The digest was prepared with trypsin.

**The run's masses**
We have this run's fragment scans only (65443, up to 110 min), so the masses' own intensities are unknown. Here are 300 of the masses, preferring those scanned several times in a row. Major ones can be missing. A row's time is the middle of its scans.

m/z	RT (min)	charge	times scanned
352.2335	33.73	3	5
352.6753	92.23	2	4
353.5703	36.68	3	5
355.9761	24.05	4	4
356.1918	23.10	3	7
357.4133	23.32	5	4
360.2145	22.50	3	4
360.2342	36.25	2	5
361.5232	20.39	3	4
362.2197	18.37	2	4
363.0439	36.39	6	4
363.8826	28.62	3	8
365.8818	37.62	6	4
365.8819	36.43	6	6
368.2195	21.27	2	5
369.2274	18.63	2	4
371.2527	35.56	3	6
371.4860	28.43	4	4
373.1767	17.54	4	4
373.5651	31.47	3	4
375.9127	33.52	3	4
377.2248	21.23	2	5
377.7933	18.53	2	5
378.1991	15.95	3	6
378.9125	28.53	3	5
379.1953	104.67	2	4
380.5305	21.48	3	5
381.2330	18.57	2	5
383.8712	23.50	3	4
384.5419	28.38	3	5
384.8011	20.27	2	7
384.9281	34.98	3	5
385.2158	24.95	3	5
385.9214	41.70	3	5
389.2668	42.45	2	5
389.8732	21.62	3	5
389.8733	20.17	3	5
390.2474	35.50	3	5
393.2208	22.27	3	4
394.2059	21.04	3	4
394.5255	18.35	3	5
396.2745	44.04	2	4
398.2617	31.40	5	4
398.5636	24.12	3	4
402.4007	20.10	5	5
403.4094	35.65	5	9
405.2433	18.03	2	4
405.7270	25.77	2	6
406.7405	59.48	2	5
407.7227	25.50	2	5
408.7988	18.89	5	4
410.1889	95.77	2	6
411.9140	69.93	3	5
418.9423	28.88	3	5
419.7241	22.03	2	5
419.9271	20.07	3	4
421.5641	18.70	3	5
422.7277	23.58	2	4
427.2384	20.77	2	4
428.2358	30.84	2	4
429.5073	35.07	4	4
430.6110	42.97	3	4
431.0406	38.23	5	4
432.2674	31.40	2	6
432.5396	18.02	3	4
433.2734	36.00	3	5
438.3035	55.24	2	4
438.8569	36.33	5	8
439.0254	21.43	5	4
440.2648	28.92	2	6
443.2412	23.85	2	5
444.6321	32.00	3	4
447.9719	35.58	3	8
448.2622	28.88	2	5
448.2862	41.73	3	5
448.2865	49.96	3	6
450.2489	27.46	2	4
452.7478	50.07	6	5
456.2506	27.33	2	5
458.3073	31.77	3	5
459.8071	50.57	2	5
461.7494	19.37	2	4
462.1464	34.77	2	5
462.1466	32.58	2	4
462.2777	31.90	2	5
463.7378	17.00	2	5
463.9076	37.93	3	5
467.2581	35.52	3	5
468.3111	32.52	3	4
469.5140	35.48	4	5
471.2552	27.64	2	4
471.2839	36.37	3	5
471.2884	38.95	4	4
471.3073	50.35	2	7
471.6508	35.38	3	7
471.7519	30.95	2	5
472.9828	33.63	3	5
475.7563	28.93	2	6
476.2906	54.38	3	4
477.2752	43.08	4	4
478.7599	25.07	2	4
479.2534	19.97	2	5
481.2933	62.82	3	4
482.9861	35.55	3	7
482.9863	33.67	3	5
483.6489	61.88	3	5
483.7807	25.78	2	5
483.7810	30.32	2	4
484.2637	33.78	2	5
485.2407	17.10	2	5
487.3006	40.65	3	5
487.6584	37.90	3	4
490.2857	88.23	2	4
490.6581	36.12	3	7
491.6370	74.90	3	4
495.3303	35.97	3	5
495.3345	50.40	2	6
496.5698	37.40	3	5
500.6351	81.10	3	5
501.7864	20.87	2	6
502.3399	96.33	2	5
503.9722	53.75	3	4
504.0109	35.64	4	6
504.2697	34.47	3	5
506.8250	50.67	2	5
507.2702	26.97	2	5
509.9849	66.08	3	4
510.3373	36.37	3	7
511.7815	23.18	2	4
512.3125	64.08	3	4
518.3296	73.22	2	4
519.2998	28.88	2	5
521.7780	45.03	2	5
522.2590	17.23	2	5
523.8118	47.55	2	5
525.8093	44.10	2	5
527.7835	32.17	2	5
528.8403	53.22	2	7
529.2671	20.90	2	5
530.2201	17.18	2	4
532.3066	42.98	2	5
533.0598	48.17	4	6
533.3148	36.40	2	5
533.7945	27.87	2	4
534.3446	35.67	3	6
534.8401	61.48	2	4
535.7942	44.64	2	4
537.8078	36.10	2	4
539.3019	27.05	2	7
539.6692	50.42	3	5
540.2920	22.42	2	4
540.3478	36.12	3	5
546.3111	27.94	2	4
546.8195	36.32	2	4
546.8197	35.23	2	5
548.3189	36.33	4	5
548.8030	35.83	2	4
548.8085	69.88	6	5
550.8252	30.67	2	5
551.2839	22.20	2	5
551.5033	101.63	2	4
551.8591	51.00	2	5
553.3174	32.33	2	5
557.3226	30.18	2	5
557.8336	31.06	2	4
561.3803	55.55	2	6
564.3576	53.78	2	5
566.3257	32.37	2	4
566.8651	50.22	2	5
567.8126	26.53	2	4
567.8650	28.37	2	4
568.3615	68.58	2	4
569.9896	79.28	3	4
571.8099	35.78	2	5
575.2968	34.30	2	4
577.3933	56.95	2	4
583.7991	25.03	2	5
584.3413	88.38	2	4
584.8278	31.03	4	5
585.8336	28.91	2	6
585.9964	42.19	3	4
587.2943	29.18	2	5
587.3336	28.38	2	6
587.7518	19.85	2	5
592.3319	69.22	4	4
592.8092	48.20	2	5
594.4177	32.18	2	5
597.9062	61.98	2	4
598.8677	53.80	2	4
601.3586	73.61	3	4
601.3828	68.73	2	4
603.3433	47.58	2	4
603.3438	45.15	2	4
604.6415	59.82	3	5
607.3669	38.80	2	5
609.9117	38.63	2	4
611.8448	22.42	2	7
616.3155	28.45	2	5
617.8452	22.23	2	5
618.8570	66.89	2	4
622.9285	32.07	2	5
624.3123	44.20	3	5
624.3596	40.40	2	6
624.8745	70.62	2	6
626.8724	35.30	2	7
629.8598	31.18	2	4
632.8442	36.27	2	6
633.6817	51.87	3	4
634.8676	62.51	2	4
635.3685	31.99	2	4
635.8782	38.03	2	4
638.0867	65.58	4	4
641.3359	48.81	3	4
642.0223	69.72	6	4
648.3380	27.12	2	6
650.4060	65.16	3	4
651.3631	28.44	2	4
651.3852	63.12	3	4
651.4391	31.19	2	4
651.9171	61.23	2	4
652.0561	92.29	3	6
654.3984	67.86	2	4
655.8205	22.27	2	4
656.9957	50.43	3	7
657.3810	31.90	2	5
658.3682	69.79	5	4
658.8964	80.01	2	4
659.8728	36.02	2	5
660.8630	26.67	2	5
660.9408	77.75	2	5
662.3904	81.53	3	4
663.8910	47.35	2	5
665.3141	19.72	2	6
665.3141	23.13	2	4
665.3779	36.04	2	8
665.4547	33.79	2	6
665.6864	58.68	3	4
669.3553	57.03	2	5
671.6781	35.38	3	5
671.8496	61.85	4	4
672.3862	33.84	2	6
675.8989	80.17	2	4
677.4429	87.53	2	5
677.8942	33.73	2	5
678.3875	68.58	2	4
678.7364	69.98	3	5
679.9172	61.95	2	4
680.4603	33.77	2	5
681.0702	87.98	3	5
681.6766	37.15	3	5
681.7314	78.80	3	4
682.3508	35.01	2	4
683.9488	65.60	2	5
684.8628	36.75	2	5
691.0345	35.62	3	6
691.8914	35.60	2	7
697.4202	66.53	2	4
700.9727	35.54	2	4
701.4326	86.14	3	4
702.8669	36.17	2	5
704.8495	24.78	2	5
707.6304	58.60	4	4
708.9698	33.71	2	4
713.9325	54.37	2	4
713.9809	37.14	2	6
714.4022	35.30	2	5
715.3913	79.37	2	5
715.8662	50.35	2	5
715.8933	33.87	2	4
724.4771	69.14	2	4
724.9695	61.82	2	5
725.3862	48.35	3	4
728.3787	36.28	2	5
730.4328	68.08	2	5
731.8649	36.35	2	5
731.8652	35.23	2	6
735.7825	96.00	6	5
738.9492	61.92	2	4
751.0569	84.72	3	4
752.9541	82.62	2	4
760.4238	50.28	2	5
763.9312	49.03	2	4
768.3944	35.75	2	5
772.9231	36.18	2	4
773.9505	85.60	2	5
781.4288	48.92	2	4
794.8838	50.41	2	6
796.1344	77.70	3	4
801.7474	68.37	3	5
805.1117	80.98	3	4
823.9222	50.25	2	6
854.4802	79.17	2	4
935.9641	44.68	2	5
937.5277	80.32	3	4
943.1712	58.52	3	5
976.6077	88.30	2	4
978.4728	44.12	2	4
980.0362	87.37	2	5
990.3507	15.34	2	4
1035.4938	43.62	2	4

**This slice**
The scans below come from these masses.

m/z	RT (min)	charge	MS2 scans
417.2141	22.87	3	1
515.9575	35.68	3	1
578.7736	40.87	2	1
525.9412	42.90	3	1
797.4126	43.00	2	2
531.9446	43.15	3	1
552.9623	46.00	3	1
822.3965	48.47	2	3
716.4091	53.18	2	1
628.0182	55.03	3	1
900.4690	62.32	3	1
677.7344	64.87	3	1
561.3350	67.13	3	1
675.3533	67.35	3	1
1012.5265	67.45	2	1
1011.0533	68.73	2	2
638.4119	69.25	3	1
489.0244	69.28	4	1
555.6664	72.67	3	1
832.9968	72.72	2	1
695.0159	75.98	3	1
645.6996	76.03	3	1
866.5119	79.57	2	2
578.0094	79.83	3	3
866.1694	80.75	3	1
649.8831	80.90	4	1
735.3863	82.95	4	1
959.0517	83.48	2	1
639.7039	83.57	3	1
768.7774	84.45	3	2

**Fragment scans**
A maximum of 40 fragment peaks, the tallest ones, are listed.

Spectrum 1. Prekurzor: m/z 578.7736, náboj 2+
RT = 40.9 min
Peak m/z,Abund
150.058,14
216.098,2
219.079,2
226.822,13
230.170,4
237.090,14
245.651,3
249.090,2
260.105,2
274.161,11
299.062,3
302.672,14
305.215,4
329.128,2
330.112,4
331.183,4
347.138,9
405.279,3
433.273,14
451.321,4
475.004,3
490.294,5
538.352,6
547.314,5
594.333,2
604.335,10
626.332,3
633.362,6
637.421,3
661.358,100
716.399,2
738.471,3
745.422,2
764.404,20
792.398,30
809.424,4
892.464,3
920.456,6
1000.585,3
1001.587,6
Ranking:
- [TMTpro]-QGGGGMQSM, 99%
Peak annotations:
150.06 → y1
237.09 → y2
433.27 → b1
490.29 → b2
547.31 → b3
604.34 → b4
661.36 → b5
792.40 → b6
920.46 → b7
219.08 → y2-H2O
347.14 → y3-H2O
405.28 → a1
633.36 → a5
764.40 → a6
892.46 → a7
216.10 → internal-QS
260.11 → internal-MQ
305.22 → cleaved tag

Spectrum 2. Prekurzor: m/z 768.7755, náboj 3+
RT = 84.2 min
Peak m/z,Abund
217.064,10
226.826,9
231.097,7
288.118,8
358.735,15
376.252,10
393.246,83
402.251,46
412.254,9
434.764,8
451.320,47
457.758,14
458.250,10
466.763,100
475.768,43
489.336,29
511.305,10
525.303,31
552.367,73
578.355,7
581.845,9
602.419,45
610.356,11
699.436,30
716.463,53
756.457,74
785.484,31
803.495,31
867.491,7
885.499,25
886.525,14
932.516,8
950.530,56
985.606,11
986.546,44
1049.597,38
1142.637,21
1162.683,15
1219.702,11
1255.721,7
Ranking:
- [TMTpro]-ALLNSM[Oxidation]VIGVTEGFTK[TMTpro], 99%
Peak annotations:
451.32 → y1
552.37 → y2
699.44 → y3
756.46 → y4
885.50 → y5
986.55 → y6
1142.64 → y8
1255.72 → y9
376.25 → b1
489.34 → b2
602.42 → b3
716.46 → b4
803.50 → b5
950.53 → b6
1049.60 → b7
1162.68 → b8
1219.70 → b9
867.49 → y5-H2O
785.48 → b5-H2O
886.53 → b6-CH4SO
932.52 → b6-H2O
985.61 → b7-CH4SO
231.10 → internal-TE
288.12 → internal-TEG

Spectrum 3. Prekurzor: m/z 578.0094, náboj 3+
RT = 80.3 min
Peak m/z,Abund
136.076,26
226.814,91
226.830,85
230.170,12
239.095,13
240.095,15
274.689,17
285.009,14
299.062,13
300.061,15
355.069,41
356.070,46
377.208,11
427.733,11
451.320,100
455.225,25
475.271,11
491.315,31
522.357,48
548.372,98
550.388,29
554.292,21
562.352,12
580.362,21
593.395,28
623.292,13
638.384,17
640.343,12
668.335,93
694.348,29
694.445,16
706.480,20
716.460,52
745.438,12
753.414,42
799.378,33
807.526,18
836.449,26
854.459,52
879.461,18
Ranking:
- [TMTpro]-SVFDTLATAAK[TMTpro], 99%
Peak annotations:
451.32 → y1
522.36 → y2
593.40 → y3
694.45 → y4
491.32 → b2
638.38 → b3
753.41 → b4
854.46 → b5
836.45 → b5-H2O

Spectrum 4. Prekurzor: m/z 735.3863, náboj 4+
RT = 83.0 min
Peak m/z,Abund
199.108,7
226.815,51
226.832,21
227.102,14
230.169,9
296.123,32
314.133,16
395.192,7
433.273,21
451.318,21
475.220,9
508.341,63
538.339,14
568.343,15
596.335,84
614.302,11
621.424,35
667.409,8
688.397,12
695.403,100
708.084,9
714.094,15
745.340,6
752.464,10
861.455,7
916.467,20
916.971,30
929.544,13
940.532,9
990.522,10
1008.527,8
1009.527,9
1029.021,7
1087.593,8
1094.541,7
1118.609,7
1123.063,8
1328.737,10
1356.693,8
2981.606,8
Ranking:
- [TMTpro]-AGYVPESVPLEHHMFGMMLGK[TMTpro], 99%
Peak annotations:
451.32 → y1
508.34 → y2
621.42 → y3
752.46 → y4
940.53 → y6
1087.59 → y7
916.47 → y13²⁺
1009.53 → y15²⁺
433.27 → b2
596.34 → b3
695.40 → b4
1008.53 → b7
990.52 → b7-H2O
568.34 → a3
667.41 → a4
199.11 → internal-PE-CO
227.10 → internal-PE
296.12 → internal-PES-H2O
314.13 → internal-PES
614.30 → internal-PLEHH
745.34 → internal-PLEHHM
916.97 → y13²⁺ iso1

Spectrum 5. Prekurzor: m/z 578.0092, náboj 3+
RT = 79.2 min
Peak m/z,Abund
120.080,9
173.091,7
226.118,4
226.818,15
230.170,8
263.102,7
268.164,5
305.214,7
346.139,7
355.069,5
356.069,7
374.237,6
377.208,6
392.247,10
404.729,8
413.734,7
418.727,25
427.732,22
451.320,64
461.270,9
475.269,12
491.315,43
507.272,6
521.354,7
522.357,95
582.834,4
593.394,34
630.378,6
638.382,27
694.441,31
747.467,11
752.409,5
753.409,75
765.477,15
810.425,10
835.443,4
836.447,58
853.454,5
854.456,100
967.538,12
The same precursor as scan 3. The peaks in common include that scan's b2, b3, b4, b5, y1, y2, y3 and y4.
Ranking:
- [TMTpro]-SVFDTLATAAK[TMTpro], 99%
Peak annotations:
451.32 → y1
522.36 → y2
593.39 → y3
694.44 → y4
765.48 → y5
392.25 → b1
491.32 → b2
638.38 → b3
753.41 → b4
854.46 → b5
967.54 → b6
747.47 → y5-H2O
374.24 → y5-H2O²⁺
836.45 → b5-H2O
173.09 → internal-AT
263.10 → internal-FD
120.08 → immonium F
305.21 → cleaved tag

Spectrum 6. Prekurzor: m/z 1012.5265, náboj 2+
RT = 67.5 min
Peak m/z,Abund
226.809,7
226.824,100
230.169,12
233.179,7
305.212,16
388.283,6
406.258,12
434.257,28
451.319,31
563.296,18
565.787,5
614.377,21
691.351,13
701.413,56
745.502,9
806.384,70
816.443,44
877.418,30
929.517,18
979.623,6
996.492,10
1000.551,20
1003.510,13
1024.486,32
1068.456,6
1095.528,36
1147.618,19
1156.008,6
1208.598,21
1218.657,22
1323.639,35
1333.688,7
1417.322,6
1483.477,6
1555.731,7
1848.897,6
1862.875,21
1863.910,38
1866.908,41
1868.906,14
Ranking:
- [TMTpro]-EEQDAFAIDSYK[TMTpro], 99%
Peak annotations:
451.32 → y1
614.38 → y2
701.41 → y3
816.44 → y4
929.52 → y5
1000.55 → y6
1147.62 → y7
1218.66 → y8
1333.69 → y9
434.26 → b1
563.30 → b2
691.35 → b3
806.38 → b4
877.42 → b5
1024.49 → b6
1095.53 → b7
1208.60 → b8
1323.64 → b9
1555.73 → b11-H2O
406.26 → a1
996.49 → a6
1003.51 → precursor-H2O²⁺
305.21 → cleaved tag

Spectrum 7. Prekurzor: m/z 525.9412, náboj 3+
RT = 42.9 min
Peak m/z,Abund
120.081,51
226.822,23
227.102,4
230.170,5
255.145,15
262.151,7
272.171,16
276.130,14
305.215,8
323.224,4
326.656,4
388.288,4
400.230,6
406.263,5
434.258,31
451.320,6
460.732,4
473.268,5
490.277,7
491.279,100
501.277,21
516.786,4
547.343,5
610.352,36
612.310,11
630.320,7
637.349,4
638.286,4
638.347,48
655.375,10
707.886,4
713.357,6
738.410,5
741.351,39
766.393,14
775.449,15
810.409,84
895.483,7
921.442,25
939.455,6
Ranking:
- [TMTpro]-EGFQPT[Dehydrated]ETQPR, 85%
Peak annotations:
272.17 → y2
400.23 → y3
501.28 → y4
630.32 → y5
713.36 → y6
810.41 → y7
434.26 → b1
491.28 → b2
638.35 → b3
255.15 → y2-NH3
612.31 → y5-H2O
921.44 → y8-NH3
460.73 → y8-H2O²⁺
473.27 → b2-H2O
406.26 → a1
610.35 → a3
120.08 → immonium F
305.22 → cleaved tag

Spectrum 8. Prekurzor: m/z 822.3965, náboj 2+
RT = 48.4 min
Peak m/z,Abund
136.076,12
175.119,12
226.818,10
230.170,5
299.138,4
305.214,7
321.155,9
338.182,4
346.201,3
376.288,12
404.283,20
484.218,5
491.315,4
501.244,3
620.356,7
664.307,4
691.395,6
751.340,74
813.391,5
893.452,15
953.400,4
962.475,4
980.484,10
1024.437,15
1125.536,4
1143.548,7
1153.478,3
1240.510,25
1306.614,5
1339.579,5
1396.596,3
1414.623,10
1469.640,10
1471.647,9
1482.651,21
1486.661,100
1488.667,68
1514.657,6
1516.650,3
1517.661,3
Ranking:
- [TMTpro]-VSQ[Deamidated]ASDSYYYR, 99%
Peak annotations:
175.12 → y1
338.18 → y2
501.24 → y3
664.31 → y4
751.34 → y5
953.40 → y7
1024.44 → y8
1153.48 → y9
1240.51 → y10
404.28 → b1
491.32 → b2
620.36 → b3
691.40 → b4
893.45 → b6
980.48 → b7
1143.55 → b8
1306.61 → b9
321.16 → y2-NH3
484.22 → y3-NH3
962.48 → b7-H2O
1125.54 → b8-H2O
376.29 → a1
813.39 → precursor-H2O²⁺
136.08 → immonium Y
305.21 → cleaved tag

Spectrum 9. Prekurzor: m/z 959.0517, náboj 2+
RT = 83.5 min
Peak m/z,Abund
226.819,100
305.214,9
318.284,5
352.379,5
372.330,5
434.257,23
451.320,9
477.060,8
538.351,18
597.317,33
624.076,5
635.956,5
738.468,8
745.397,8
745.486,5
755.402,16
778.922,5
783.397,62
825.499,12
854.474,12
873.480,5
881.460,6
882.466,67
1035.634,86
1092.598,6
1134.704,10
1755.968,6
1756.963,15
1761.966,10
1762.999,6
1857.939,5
Ranking:
- [TMTpro]-EYWVPISSLSK[TMTpro], 99%
Peak annotations:
451.32 → y1
538.35 → y2
738.47 → y4
825.50 → y5
1035.63 → y7
1134.70 → y8
434.26 → b1
597.32 → b2
783.40 → b3
882.47 → b4
1092.60 → b6
755.40 → a3
854.47 → a4
305.21 → cleaved tag

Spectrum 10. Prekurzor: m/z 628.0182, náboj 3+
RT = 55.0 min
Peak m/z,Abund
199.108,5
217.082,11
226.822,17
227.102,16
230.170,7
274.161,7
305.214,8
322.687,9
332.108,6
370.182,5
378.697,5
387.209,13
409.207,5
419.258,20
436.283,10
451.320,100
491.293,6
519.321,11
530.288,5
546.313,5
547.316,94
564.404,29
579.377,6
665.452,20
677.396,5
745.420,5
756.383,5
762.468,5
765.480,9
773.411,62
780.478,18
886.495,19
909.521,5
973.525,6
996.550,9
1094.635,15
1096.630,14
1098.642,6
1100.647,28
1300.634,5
Ranking:
- [TMTpro]-NQPELSEDTIK[TMTpro], 99%
Peak annotations:
451.32 → y1
564.40 → y2
665.45 → y3
780.48 → y4
909.52 → y5
996.55 → y6
419.26 → b1
547.32 → b2
773.41 → b4
886.50 → b5
973.53 → b6
762.47 → y4-H2O
546.31 → y7-H2O²⁺
530.29 → b2-NH3
756.38 → b4-NH3
1300.63 → b9-H2O
519.32 → a2
745.42 → a4
199.11 → internal-PE-CO
217.08 → internal-SE
227.10 → internal-PE
332.11 → internal-SED
305.21 → cleaved tag

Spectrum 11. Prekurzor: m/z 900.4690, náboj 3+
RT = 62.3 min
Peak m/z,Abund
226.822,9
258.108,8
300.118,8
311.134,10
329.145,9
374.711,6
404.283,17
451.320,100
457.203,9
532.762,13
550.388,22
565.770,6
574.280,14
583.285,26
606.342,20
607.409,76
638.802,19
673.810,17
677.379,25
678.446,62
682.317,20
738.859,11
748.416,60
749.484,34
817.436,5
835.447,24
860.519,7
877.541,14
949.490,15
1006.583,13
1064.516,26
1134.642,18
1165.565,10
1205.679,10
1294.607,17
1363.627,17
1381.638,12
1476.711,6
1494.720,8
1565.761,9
Ranking:
- [TMTpro]-VSDAASNDTESLAGAEQAAGVK[TMTpro], 99%
Peak annotations:
451.32 → y1
550.39 → y2
607.41 → y3
678.45 → y4
749.48 → y5
877.54 → y6
1006.58 → y7
1134.64 → y9
1205.68 → y10
404.28 → b1
606.34 → b3
677.38 → b4
748.42 → b5
835.45 → b6
949.49 → b7
1064.52 → b8
1165.57 → b9
1294.61 → b10
1381.64 → b11
1494.72 → b12
1565.76 → b13
860.52 → y6-NH3
817.44 → b6-H2O
1363.63 → b11-H2O
1476.71 → b12-H2O
258.11 → internal-EQ
311.13 → internal-AEQ-H2O
329.15 → internal-AEQ

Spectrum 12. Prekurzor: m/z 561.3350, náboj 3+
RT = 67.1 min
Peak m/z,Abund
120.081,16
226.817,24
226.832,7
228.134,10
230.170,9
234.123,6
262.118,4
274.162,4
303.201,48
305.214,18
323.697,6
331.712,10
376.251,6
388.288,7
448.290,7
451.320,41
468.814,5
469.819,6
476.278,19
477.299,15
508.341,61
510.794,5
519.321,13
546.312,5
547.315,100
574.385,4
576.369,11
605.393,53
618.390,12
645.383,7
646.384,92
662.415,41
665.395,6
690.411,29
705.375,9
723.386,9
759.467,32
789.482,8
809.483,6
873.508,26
Ranking:
- [TMTpro]-GNAVLNFGPGK[TMTpro], 99%
Peak annotations:
451.32 → y1
508.34 → y2
605.39 → y3
303.20 → y3²⁺
662.42 → y4
331.71 → y4²⁺
809.48 → y5
476.28 → b2
547.32 → b3
646.38 → b4
759.47 → b5
873.51 → b6
645.38 → y4-NH3
519.32 → a3
618.39 → a4
228.13 → internal-LN
234.12 → internal-NF-CO
262.12 → internal-NF
120.08 → immonium F
305.21 → cleaved tag

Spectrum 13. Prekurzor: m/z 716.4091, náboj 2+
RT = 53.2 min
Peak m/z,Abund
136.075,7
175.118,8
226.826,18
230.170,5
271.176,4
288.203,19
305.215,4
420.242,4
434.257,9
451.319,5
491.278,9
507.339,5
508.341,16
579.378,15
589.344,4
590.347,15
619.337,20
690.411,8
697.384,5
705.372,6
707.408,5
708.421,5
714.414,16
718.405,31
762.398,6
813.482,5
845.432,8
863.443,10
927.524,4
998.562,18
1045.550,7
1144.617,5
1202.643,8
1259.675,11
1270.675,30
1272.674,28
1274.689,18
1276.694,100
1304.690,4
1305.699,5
Ranking:
- [TMTpro]-EANVPVTELR, 99%
Peak annotations:
175.12 → y1
288.20 → y2
714.41 → y6
813.48 → y7
927.52 → y8
998.56 → y9
434.26 → b1
619.34 → b3
718.41 → b4
1144.62 → b8
271.18 → y2-NH3
697.38 → y6-NH3
690.41 → a4
707.41 → precursor-H2O²⁺
305.22 → cleaved tag

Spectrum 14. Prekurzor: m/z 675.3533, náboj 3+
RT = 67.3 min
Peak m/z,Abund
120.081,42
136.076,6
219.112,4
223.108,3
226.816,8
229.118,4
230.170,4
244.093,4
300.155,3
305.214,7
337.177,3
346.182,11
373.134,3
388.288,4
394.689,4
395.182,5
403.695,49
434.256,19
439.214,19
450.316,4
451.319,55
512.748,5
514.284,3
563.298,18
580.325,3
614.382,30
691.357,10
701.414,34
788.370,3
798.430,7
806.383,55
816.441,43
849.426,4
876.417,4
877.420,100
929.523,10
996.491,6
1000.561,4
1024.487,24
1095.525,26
The same neutral mass as scan 6, at another charge and at about the same time. The peaks in common include scan 6's b6, b7, y1, y2, y3, y4, y5 and y6.
Ranking:
- [TMTpro]-EEQDAFAIDSYK[TMTpro], 99%
Peak annotations:
451.32 → y1
614.38 → y2
701.41 → y3
816.44 → y4
929.52 → y5
1000.56 → y6
434.26 → b1
563.30 → b2
691.36 → b3
806.38 → b4
877.42 → b5
1024.49 → b6
1095.53 → b7
798.43 → y4-H2O
788.37 → b4-H2O
849.43 → a5
996.49 → a6
219.11 → internal-AF
229.12 → internal-ID
244.09 → internal-QD
300.16 → internal-AID
373.13 → internal-EQD
120.08 → immonium F
136.08 → immonium Y
305.21 → cleaved tag

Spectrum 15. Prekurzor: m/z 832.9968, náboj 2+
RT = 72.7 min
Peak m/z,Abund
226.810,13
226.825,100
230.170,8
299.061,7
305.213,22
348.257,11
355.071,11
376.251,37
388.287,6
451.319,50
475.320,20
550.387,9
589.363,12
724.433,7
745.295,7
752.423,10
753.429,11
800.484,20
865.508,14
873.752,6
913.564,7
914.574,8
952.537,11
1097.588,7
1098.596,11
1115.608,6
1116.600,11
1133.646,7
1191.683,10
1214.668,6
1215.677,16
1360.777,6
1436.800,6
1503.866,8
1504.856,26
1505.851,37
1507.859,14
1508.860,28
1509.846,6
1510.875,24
Ranking:
- [TMTpro]-AVGGYLSYVK[TMTpro], 99%
Peak annotations:
451.32 → y1
550.39 → y2
800.48 → y4
913.56 → y5
1133.65 → y7
376.25 → b1
475.32 → b2
589.36 → b4
752.42 → b5
865.51 → b6
952.54 → b7
1115.61 → b8
1214.67 → b9
1097.59 → b8-H2O
348.26 → a1
724.43 → a5
305.21 → cleaved tag
914.57 → y5 iso1

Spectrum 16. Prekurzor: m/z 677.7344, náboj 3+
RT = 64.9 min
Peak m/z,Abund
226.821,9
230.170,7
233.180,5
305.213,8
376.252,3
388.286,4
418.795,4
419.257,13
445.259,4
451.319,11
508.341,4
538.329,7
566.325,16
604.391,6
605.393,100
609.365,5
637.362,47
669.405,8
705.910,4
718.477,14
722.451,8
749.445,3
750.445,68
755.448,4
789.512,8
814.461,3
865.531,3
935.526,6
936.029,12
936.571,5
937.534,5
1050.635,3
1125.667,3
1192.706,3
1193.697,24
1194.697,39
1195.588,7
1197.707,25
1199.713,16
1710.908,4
Ranking:
- [TMTpro]-VK[TMTpro]PEGSGFVIAYR, 90%
Peak annotations:
1195.59 → y11
814.46 → y12²⁺
418.80 → b2²⁺
705.91 → b8²⁺
755.45 → b9²⁺
305.21 → cleaved tag
Apparently also in the isolation window: [TMTpro]-NFALPGK[TMTpro] [z=2] - y1 451.32, y2 508.34, b2 566.33, y3 605.39, b3 637.36, y4 718.48, b4 750.45, y5 789.51

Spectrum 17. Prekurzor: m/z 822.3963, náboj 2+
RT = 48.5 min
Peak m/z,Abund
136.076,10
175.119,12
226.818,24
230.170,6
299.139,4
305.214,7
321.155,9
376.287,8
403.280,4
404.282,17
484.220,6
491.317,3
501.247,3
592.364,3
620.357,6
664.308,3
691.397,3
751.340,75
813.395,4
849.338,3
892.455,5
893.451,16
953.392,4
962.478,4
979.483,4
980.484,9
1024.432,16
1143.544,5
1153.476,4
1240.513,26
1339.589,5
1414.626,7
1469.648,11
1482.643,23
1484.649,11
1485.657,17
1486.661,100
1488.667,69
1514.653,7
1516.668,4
Same precursor as scan 8 and at about the same time. The peaks in common include that scan's y1, y3, y4, y5, y7, y8, y9 and y10.
Ranking:
- [TMTpro]-VSQ[Deamidated]ASDSYYYR, 99%
Peak annotations:
175.12 → y1
501.25 → y3
664.31 → y4
751.34 → y5
953.39 → y7
1024.43 → y8
1153.48 → y9
1240.51 → y10
404.28 → b1
491.32 → b2
620.36 → b3
691.40 → b4
893.45 → b6
980.48 → b7
1143.54 → b8
321.16 → y2-NH3
484.22 → y3-NH3
849.34 → y6-NH3
962.48 → b7-H2O
376.29 → a1
592.36 → a3
813.40 → precursor-H2O²⁺
136.08 → immonium Y
305.21 → cleaved tag

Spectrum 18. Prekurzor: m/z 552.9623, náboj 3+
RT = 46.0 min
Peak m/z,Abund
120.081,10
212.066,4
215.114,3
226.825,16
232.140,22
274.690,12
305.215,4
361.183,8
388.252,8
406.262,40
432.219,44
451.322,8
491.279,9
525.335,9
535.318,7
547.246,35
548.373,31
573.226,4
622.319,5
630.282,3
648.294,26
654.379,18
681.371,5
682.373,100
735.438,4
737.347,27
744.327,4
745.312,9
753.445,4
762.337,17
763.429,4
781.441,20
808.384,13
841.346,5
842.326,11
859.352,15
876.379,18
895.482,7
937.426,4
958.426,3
Ranking:
- [TMTpro]-ADMDAETAPK[TMTpro], 99%
Peak annotations:
451.32 → y1
548.37 → y2
274.69 → y2²⁺
491.28 → b2
622.32 → b3
737.35 → b4
808.38 → b5
937.43 → b6
305.22 → cleaved tag
Apparently also in the isolation window: [TMTpro]-TFEVNNTDAEGR [z=3] - y2 232.14, y3 361.18, y4 432.22, y5 547.25, y6 648.29, b3 682.37, y7 762.34, b4 781.44, y8 876.38, b5 895.48

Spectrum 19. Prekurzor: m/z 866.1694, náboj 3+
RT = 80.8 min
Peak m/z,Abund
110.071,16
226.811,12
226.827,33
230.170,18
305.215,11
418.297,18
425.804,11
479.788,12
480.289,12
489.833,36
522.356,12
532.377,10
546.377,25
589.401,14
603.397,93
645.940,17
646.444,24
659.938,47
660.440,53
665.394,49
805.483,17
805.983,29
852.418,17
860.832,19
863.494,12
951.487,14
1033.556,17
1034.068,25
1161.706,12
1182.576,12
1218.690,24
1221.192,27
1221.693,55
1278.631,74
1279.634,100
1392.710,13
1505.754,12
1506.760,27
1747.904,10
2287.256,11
Ranking:
- [TMTpro]-IK[TMTpro]QINLPTEVSEAIYNR, 99%
Peak annotations:
852.42 → y7
951.49 → y8
1278.63 → y11
1505.75 → y13
418.30 → b1
425.80 → b2²⁺
489.83 → b3²⁺
546.38 → b4²⁺
603.40 → b5²⁺
659.94 → b6²⁺
305.22 → cleaved tag
660.44 → b6²⁺ iso1
1279.63 → y11 iso1

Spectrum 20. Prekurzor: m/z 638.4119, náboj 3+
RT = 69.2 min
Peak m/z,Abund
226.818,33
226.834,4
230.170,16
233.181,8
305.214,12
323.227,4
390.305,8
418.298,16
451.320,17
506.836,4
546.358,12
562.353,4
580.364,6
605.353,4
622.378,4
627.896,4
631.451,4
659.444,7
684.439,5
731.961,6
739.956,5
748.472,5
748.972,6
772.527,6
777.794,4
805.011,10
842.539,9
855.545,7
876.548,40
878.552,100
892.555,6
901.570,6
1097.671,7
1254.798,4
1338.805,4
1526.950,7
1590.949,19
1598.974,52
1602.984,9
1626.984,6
Ranking:
- [TMTpro]-LQILEK[TMTpro]EK[TMTpro], 99%
Peak annotations:
451.32 → y1
580.36 → y2
506.84 → y3²⁺
1254.80 → y5
627.90 → y5²⁺
684.44 → y6²⁺
748.47 → y7²⁺
418.30 → b1
546.36 → b2
659.44 → b3
772.53 → b4
901.57 → b5
731.96 → b7²⁺
562.35 → y2-H2O
739.96 → y7-NH3²⁺
390.31 → a1
631.45 → a3
305.21 → cleaved tag
748.97 → y7²⁺ iso1

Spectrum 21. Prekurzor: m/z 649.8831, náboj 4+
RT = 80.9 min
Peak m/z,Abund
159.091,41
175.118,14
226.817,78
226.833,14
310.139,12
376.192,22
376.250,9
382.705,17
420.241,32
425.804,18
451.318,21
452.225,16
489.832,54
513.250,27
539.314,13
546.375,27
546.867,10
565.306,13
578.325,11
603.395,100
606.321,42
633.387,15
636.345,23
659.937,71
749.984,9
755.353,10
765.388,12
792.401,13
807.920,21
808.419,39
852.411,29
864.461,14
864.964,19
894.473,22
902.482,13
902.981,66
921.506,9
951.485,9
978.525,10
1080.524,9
Same neutral mass as scan 19, at another charge and at about the same time. Recurring here: that scan's b2²⁺, b3²⁺, b4²⁺, b5²⁺, b6²⁺, y7 and y8.
Ranking:
- [TMTpro]-IK[TMTpro]QINLPTEVSEAIYNR, 90%
Peak annotations:
175.12 → y1
452.23 → y3
565.31 → y4
636.35 → y5
765.39 → y6
852.41 → y7
951.49 → y8
1080.52 → y9
425.80 → b2²⁺
489.83 → b3²⁺
546.38 → b4²⁺
603.40 → b5²⁺
659.94 → b6²⁺
749.98 → b8-H2O²⁺
Apparently also in the isolation window: [TMTpro]-DWWPNQLRVDLLNQHSNR [z=4] - y3 376.19, y4 513.25, b2 606.32, y6 755.35, b3 792.40

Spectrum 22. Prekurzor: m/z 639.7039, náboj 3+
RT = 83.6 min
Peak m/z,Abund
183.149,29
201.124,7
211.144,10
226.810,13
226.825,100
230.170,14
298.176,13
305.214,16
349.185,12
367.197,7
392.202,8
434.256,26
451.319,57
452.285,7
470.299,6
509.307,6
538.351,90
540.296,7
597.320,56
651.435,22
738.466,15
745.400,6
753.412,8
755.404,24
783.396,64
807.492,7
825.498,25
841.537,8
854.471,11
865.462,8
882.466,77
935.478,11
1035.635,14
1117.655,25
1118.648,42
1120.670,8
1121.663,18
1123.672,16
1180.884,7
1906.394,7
Same neutral mass as scan 9, at another charge and at about the same time. Shared peaks include scan 9's b2, b3, b4, y1, y2, y4, y5 and y7.
Ranking:
- [TMTpro]-EYWVPISSLSK[TMTpro], 99%
Peak annotations:
451.32 → y1
538.35 → y2
651.44 → y3
738.47 → y4
825.50 → y5
1035.64 → y7
434.26 → b1
597.32 → b2
783.40 → b3
882.47 → b4
807.49 → y5-H2O
755.40 → a3
854.47 → a4
183.15 → internal-PI-CO
201.12 → internal-IS
211.14 → internal-PI
298.18 → internal-PIS
305.21 → cleaved tag

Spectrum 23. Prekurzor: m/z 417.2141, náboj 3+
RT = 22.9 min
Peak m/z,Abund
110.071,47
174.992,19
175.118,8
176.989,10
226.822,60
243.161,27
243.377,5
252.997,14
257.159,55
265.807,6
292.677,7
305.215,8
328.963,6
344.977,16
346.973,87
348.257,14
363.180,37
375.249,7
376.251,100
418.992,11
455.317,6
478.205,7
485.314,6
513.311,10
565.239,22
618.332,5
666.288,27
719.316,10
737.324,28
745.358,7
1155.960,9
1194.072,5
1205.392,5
Ranking:
- [TMTpro]-AHATSDMGR, 99%
Peak annotations:
175.12 → y1
363.18 → y3
478.21 → y4
565.24 → y5
666.29 → y6
737.32 → y7
376.25 → b1
513.31 → b2
257.16 → b2²⁺
292.68 → b3²⁺
719.32 → y7-H2O
348.26 → a1
485.31 → a2
110.07 → immonium H
305.22 → cleaved tag

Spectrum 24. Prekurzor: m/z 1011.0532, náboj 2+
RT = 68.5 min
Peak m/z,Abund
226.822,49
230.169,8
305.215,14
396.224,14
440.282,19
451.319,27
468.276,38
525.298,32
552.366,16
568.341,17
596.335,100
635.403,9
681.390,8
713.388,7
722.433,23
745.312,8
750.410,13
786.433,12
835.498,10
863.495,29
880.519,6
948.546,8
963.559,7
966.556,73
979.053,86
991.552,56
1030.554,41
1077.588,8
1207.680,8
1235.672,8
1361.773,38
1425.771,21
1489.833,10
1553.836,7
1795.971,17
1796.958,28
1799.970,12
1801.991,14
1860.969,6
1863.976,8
Ranking:
- [TMTpro]-YGAPGLQPFSM[Oxidation]TK[TMTpro], 99%
Peak annotations:
451.32 → y1
552.37 → y2
786.43 → y4
1030.55 → y6
1425.77 → y10
713.39 → y10²⁺
1553.84 → y12
468.28 → b1
525.30 → b2
596.34 → b3
750.41 → b5
863.50 → b6
991.55 → b7
1235.67 → b9
635.40 → y3-CH4SO
681.39 → y3-H2O
722.43 → y4-CH4SO
966.56 → y6-CH4SO
1361.77 → y10-CH4SO
1489.83 → y12-CH4SO
440.28 → a1
568.34 → a3
835.50 → a6
963.56 → a7
1207.68 → a9
979.05 → precursor-CH4SO²⁺
396.22 → internal-PGLQ
305.22 → cleaved tag

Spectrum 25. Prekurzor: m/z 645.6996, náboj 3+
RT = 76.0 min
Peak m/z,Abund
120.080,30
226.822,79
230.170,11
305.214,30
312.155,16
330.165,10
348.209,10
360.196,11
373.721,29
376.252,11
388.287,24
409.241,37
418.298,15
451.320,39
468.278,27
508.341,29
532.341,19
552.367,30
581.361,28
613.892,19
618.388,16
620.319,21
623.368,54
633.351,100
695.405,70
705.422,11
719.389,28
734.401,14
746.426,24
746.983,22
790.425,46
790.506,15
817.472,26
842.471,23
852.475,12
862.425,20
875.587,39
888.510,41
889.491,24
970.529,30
Ranking:
- [TMTpro]-YLNFQLTQN[Deamidated]GK[TMTpro], 99%
Peak annotations:
451.32 → y1
508.34 → y2
623.37 → y3
852.48 → y5
468.28 → b1
581.36 → b2
695.41 → b3
842.47 → b4
970.53 → b5
120.08 → immonium F
305.21 → cleaved tag

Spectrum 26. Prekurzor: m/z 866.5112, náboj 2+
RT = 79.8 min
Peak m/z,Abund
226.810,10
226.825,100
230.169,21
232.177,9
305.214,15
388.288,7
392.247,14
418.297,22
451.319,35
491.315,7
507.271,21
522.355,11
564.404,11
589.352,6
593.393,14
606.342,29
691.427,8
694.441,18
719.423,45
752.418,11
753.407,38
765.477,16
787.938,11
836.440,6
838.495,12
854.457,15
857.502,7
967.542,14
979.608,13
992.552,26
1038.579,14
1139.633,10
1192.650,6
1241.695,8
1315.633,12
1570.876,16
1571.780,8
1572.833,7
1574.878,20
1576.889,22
Same neutral mass as scan 3, in a different charge state and at about the same time. Recurring here: that scan's b2, b4, b5, y1, y2, y3 and y4.
Ranking:
- [TMTpro]-SVFDTLATAAK[TMTpro], 99%
Peak annotations:
451.32 → y1
522.36 → y2
593.39 → y3
694.44 → y4
765.48 → y5
979.61 → y7
1241.70 → y9
392.25 → b1
491.32 → b2
753.41 → b4
854.46 → b5
967.54 → b6
1038.58 → b7
1139.63 → b8
836.44 → b5-H2O
1192.65 → b9-H2O
857.50 → precursor-H2O²⁺
305.21 → cleaved tag

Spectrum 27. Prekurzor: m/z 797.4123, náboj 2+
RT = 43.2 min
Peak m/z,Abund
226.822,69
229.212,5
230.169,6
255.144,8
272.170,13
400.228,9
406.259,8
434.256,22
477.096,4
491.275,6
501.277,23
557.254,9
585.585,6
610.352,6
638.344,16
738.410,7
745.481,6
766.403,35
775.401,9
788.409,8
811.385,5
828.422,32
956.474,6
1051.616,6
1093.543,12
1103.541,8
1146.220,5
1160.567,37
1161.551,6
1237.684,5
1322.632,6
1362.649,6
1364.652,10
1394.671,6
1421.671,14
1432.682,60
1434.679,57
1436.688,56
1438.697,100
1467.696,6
Relative to scan 7, this peptide measures about 18.01 Da heavier. The peaks in common include that scan's b1, b2, b3, y2, y3 and y4. Shifted by that mass: that scan's y7 to 828.42.
Ranking:
- [TMTpro]-EGFQPTETQPR, 99%
Peak annotations:
272.17 → y2
400.23 → y3
501.28 → y4
828.42 → y7
956.47 → y8
1103.54 → y9
1160.57 → y10
434.26 → b1
491.28 → b2
638.34 → b3
766.40 → b4
1093.54 → b7
255.14 → y2-NH3
811.39 → y7-NH3
406.26 → a1
610.35 → a3
738.41 → a4
788.41 → precursor-H2O²⁺
557.25 → internal-PTETQ

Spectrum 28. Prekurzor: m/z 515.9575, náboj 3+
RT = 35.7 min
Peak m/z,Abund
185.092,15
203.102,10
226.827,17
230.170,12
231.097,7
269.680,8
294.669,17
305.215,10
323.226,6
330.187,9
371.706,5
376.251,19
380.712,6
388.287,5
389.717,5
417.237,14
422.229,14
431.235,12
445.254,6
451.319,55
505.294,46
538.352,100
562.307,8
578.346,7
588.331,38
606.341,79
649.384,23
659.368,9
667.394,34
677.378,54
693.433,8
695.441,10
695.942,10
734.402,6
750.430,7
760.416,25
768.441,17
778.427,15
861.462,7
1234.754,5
Ranking:
- [TMTpro]-AQ[Deamidated]TATTESK[TMTpro], 99%
Peak annotations:
451.32 → y1
538.35 → y2
269.68 → y2²⁺
667.39 → y3
768.44 → y4
376.25 → b1
505.29 → b2
606.34 → b3
677.38 → b4
778.43 → b5
649.38 → y3-H2O
750.43 → y4-H2O
588.33 → b3-H2O
659.37 → b4-H2O
760.42 → b5-H2O
861.46 → b6-H2O
578.35 → a3
185.09 → internal-TT-H2O
203.10 → internal-TT
231.10 → internal-Q[Deamidated]T
305.22 → cleaved tag

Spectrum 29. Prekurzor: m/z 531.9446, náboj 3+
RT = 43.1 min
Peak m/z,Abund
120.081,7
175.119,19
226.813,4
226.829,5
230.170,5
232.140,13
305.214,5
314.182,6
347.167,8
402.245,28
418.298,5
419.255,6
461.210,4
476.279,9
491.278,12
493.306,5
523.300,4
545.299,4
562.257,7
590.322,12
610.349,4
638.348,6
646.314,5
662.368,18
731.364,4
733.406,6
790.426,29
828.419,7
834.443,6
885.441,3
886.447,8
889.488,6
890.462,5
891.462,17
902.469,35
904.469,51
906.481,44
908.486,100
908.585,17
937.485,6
Same neutral mass as scan 27, at another charge and at about the same time. The peaks in common include that scan's b2, b3 and y7.
Ranking:
- [TMTpro]-EGFQPTETQPR, 90%
Peak annotations:
175.12 → y1
731.36 → y6
828.42 → y7
491.28 → b2
638.35 → b3
610.35 → a3
120.08 → immonium F
305.21 → cleaved tag

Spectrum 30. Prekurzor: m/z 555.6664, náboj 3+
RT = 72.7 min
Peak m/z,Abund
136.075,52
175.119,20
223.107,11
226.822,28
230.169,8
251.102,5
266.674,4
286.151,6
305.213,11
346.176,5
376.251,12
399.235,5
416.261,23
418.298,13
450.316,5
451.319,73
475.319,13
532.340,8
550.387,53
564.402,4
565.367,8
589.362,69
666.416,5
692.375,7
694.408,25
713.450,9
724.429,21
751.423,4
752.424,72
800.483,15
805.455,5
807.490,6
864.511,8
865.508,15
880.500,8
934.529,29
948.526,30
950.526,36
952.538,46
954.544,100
Same neutral mass as scan 15, in a different charge state and at about the same time. The peaks in common include scan 15's b2, b4, b5, b6, b7, y1, y2 and y4.
Ranking:
- [TMTpro]-AVGGYLSYVK[TMTpro], 99%
Peak annotations:
451.32 → y1
550.39 → y2
713.45 → y3
800.48 → y4
376.25 → b1
475.32 → b2
532.34 → b3
589.36 → b4
752.42 → b5
865.51 → b6
952.54 → b7
934.53 → b7-H2O
724.43 → a5
223.11 → internal-SY-CO
251.10 → internal-SY
136.08 → immonium Y
305.21 → cleaved tag

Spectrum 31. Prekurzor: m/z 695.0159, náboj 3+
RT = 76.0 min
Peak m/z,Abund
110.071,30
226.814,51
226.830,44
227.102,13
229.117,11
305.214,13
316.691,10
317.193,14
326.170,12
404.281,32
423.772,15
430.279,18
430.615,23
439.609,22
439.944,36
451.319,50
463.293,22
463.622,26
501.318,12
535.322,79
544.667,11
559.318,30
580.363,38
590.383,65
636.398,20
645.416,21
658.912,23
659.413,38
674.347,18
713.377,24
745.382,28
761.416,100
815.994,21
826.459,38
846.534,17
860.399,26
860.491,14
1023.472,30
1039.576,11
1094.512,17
Ranking:
- [TMTpro]-VMPEVEAYDADLEAAR, 99%
Peak annotations:
317.19 → y3
559.32 → y5
674.35 → y6
745.38 → y7
860.40 → y8
1023.47 → y9
1094.51 → y10
404.28 → b1
535.32 → b2
761.42 → b4
860.49 → b5
326.17 → internal-PEV
305.21 → cleaved tag
Apparently also in the isolation window: [TMTpro]-STGYLVGGISPLGQK[TMTpro] [z=3] - y1 451.32, y3 636.40, b4 713.38, b5 826.46, y5 846.53, b8 1039.58

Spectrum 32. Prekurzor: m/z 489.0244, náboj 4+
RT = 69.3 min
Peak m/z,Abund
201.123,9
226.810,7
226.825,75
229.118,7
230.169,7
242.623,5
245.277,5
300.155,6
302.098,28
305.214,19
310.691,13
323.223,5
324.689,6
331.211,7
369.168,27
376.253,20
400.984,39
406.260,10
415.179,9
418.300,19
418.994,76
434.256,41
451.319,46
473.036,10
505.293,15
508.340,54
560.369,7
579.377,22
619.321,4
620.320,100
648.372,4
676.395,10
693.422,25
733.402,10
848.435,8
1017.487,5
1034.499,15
Ranking:
- [TMTpro]-EADIDADLINAGK[TMTpro], 99%
Peak annotations:
451.32 → y1
508.34 → y2
579.38 → y3
693.42 → y4
434.26 → b1
505.29 → b2
620.32 → b3
733.40 → b4
848.44 → b5
1034.50 → b7
676.40 → y4-NH3
406.26 → a1
201.12 → internal-DI-CO
229.12 → internal-DI
300.16 → internal-ADI
302.10 → internal-DAD
415.18 → internal-ADID
305.21 → cleaved tag

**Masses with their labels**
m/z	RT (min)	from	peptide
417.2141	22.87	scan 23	[TMTpro]-AHATSDMGR
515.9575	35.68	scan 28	[TMTpro]-AQ[Deamidated]TATTESK[TMTpro]
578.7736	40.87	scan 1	[TMTpro]-QGGGGMQSM
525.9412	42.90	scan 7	[TMTpro]-EGFQPT[Dehydrated]ETQPR
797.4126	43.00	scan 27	[TMTpro]-EGFQPTETQPR
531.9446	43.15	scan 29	[TMTpro]-EGFQPTETQPR
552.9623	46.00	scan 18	[TMTpro]-ADMDAETAPK[TMTpro]
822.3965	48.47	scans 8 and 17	[TMTpro]-VSQ[Deamidated]ASDSYYYR
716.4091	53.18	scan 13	[TMTpro]-EANVPVTELR
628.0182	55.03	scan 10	[TMTpro]-NQPELSEDTIK[TMTpro]
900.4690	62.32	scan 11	[TMTpro]-VSDAASNDTESLAGAEQAAGVK[TMTpro]
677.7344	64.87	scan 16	[TMTpro]-VK[TMTpro]PEGSGFVIAYR
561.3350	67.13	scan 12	[TMTpro]-GNAVLNFGPGK[TMTpro]
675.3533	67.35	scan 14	[TMTpro]-EEQDAFAIDSYK[TMTpro]
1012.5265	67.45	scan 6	[TMTpro]-EEQDAFAIDSYK[TMTpro]
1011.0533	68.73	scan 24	[TMTpro]-YGAPGLQPFSM[Oxidation]TK[TMTpro]
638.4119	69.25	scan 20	[TMTpro]-LQILEK[TMTpro]EK[TMTpro]
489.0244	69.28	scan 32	[TMTpro]-EADIDADLINAGK[TMTpro]
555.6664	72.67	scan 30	[TMTpro]-AVGGYLSYVK[TMTpro]
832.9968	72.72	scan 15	[TMTpro]-AVGGYLSYVK[TMTpro]
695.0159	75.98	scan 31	[TMTpro]-VMPEVEAYDADLEAAR
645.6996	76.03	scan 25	[TMTpro]-YLNFQLTQN[Deamidated]GK[TMTpro]
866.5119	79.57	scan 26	[TMTpro]-SVFDTLATAAK[TMTpro]
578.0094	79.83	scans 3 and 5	[TMTpro]-SVFDTLATAAK[TMTpro]
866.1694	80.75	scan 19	[TMTpro]-IK[TMTpro]QINLPTEVSEAIYNR
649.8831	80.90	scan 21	[TMTpro]-IK[TMTpro]QINLPTEVSEAIYNR
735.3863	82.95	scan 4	[TMTpro]-AGYVPESVPLEHHMFGMMLGK[TMTpro]
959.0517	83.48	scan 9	[TMTpro]-EYWVPISSLSK[TMTpro]
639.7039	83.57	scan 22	[TMTpro]-EYWVPISSLSK[TMTpro]
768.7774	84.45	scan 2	[TMTpro]-ALLNSM[Oxidation]VIGVTEGFTK[TMTpro]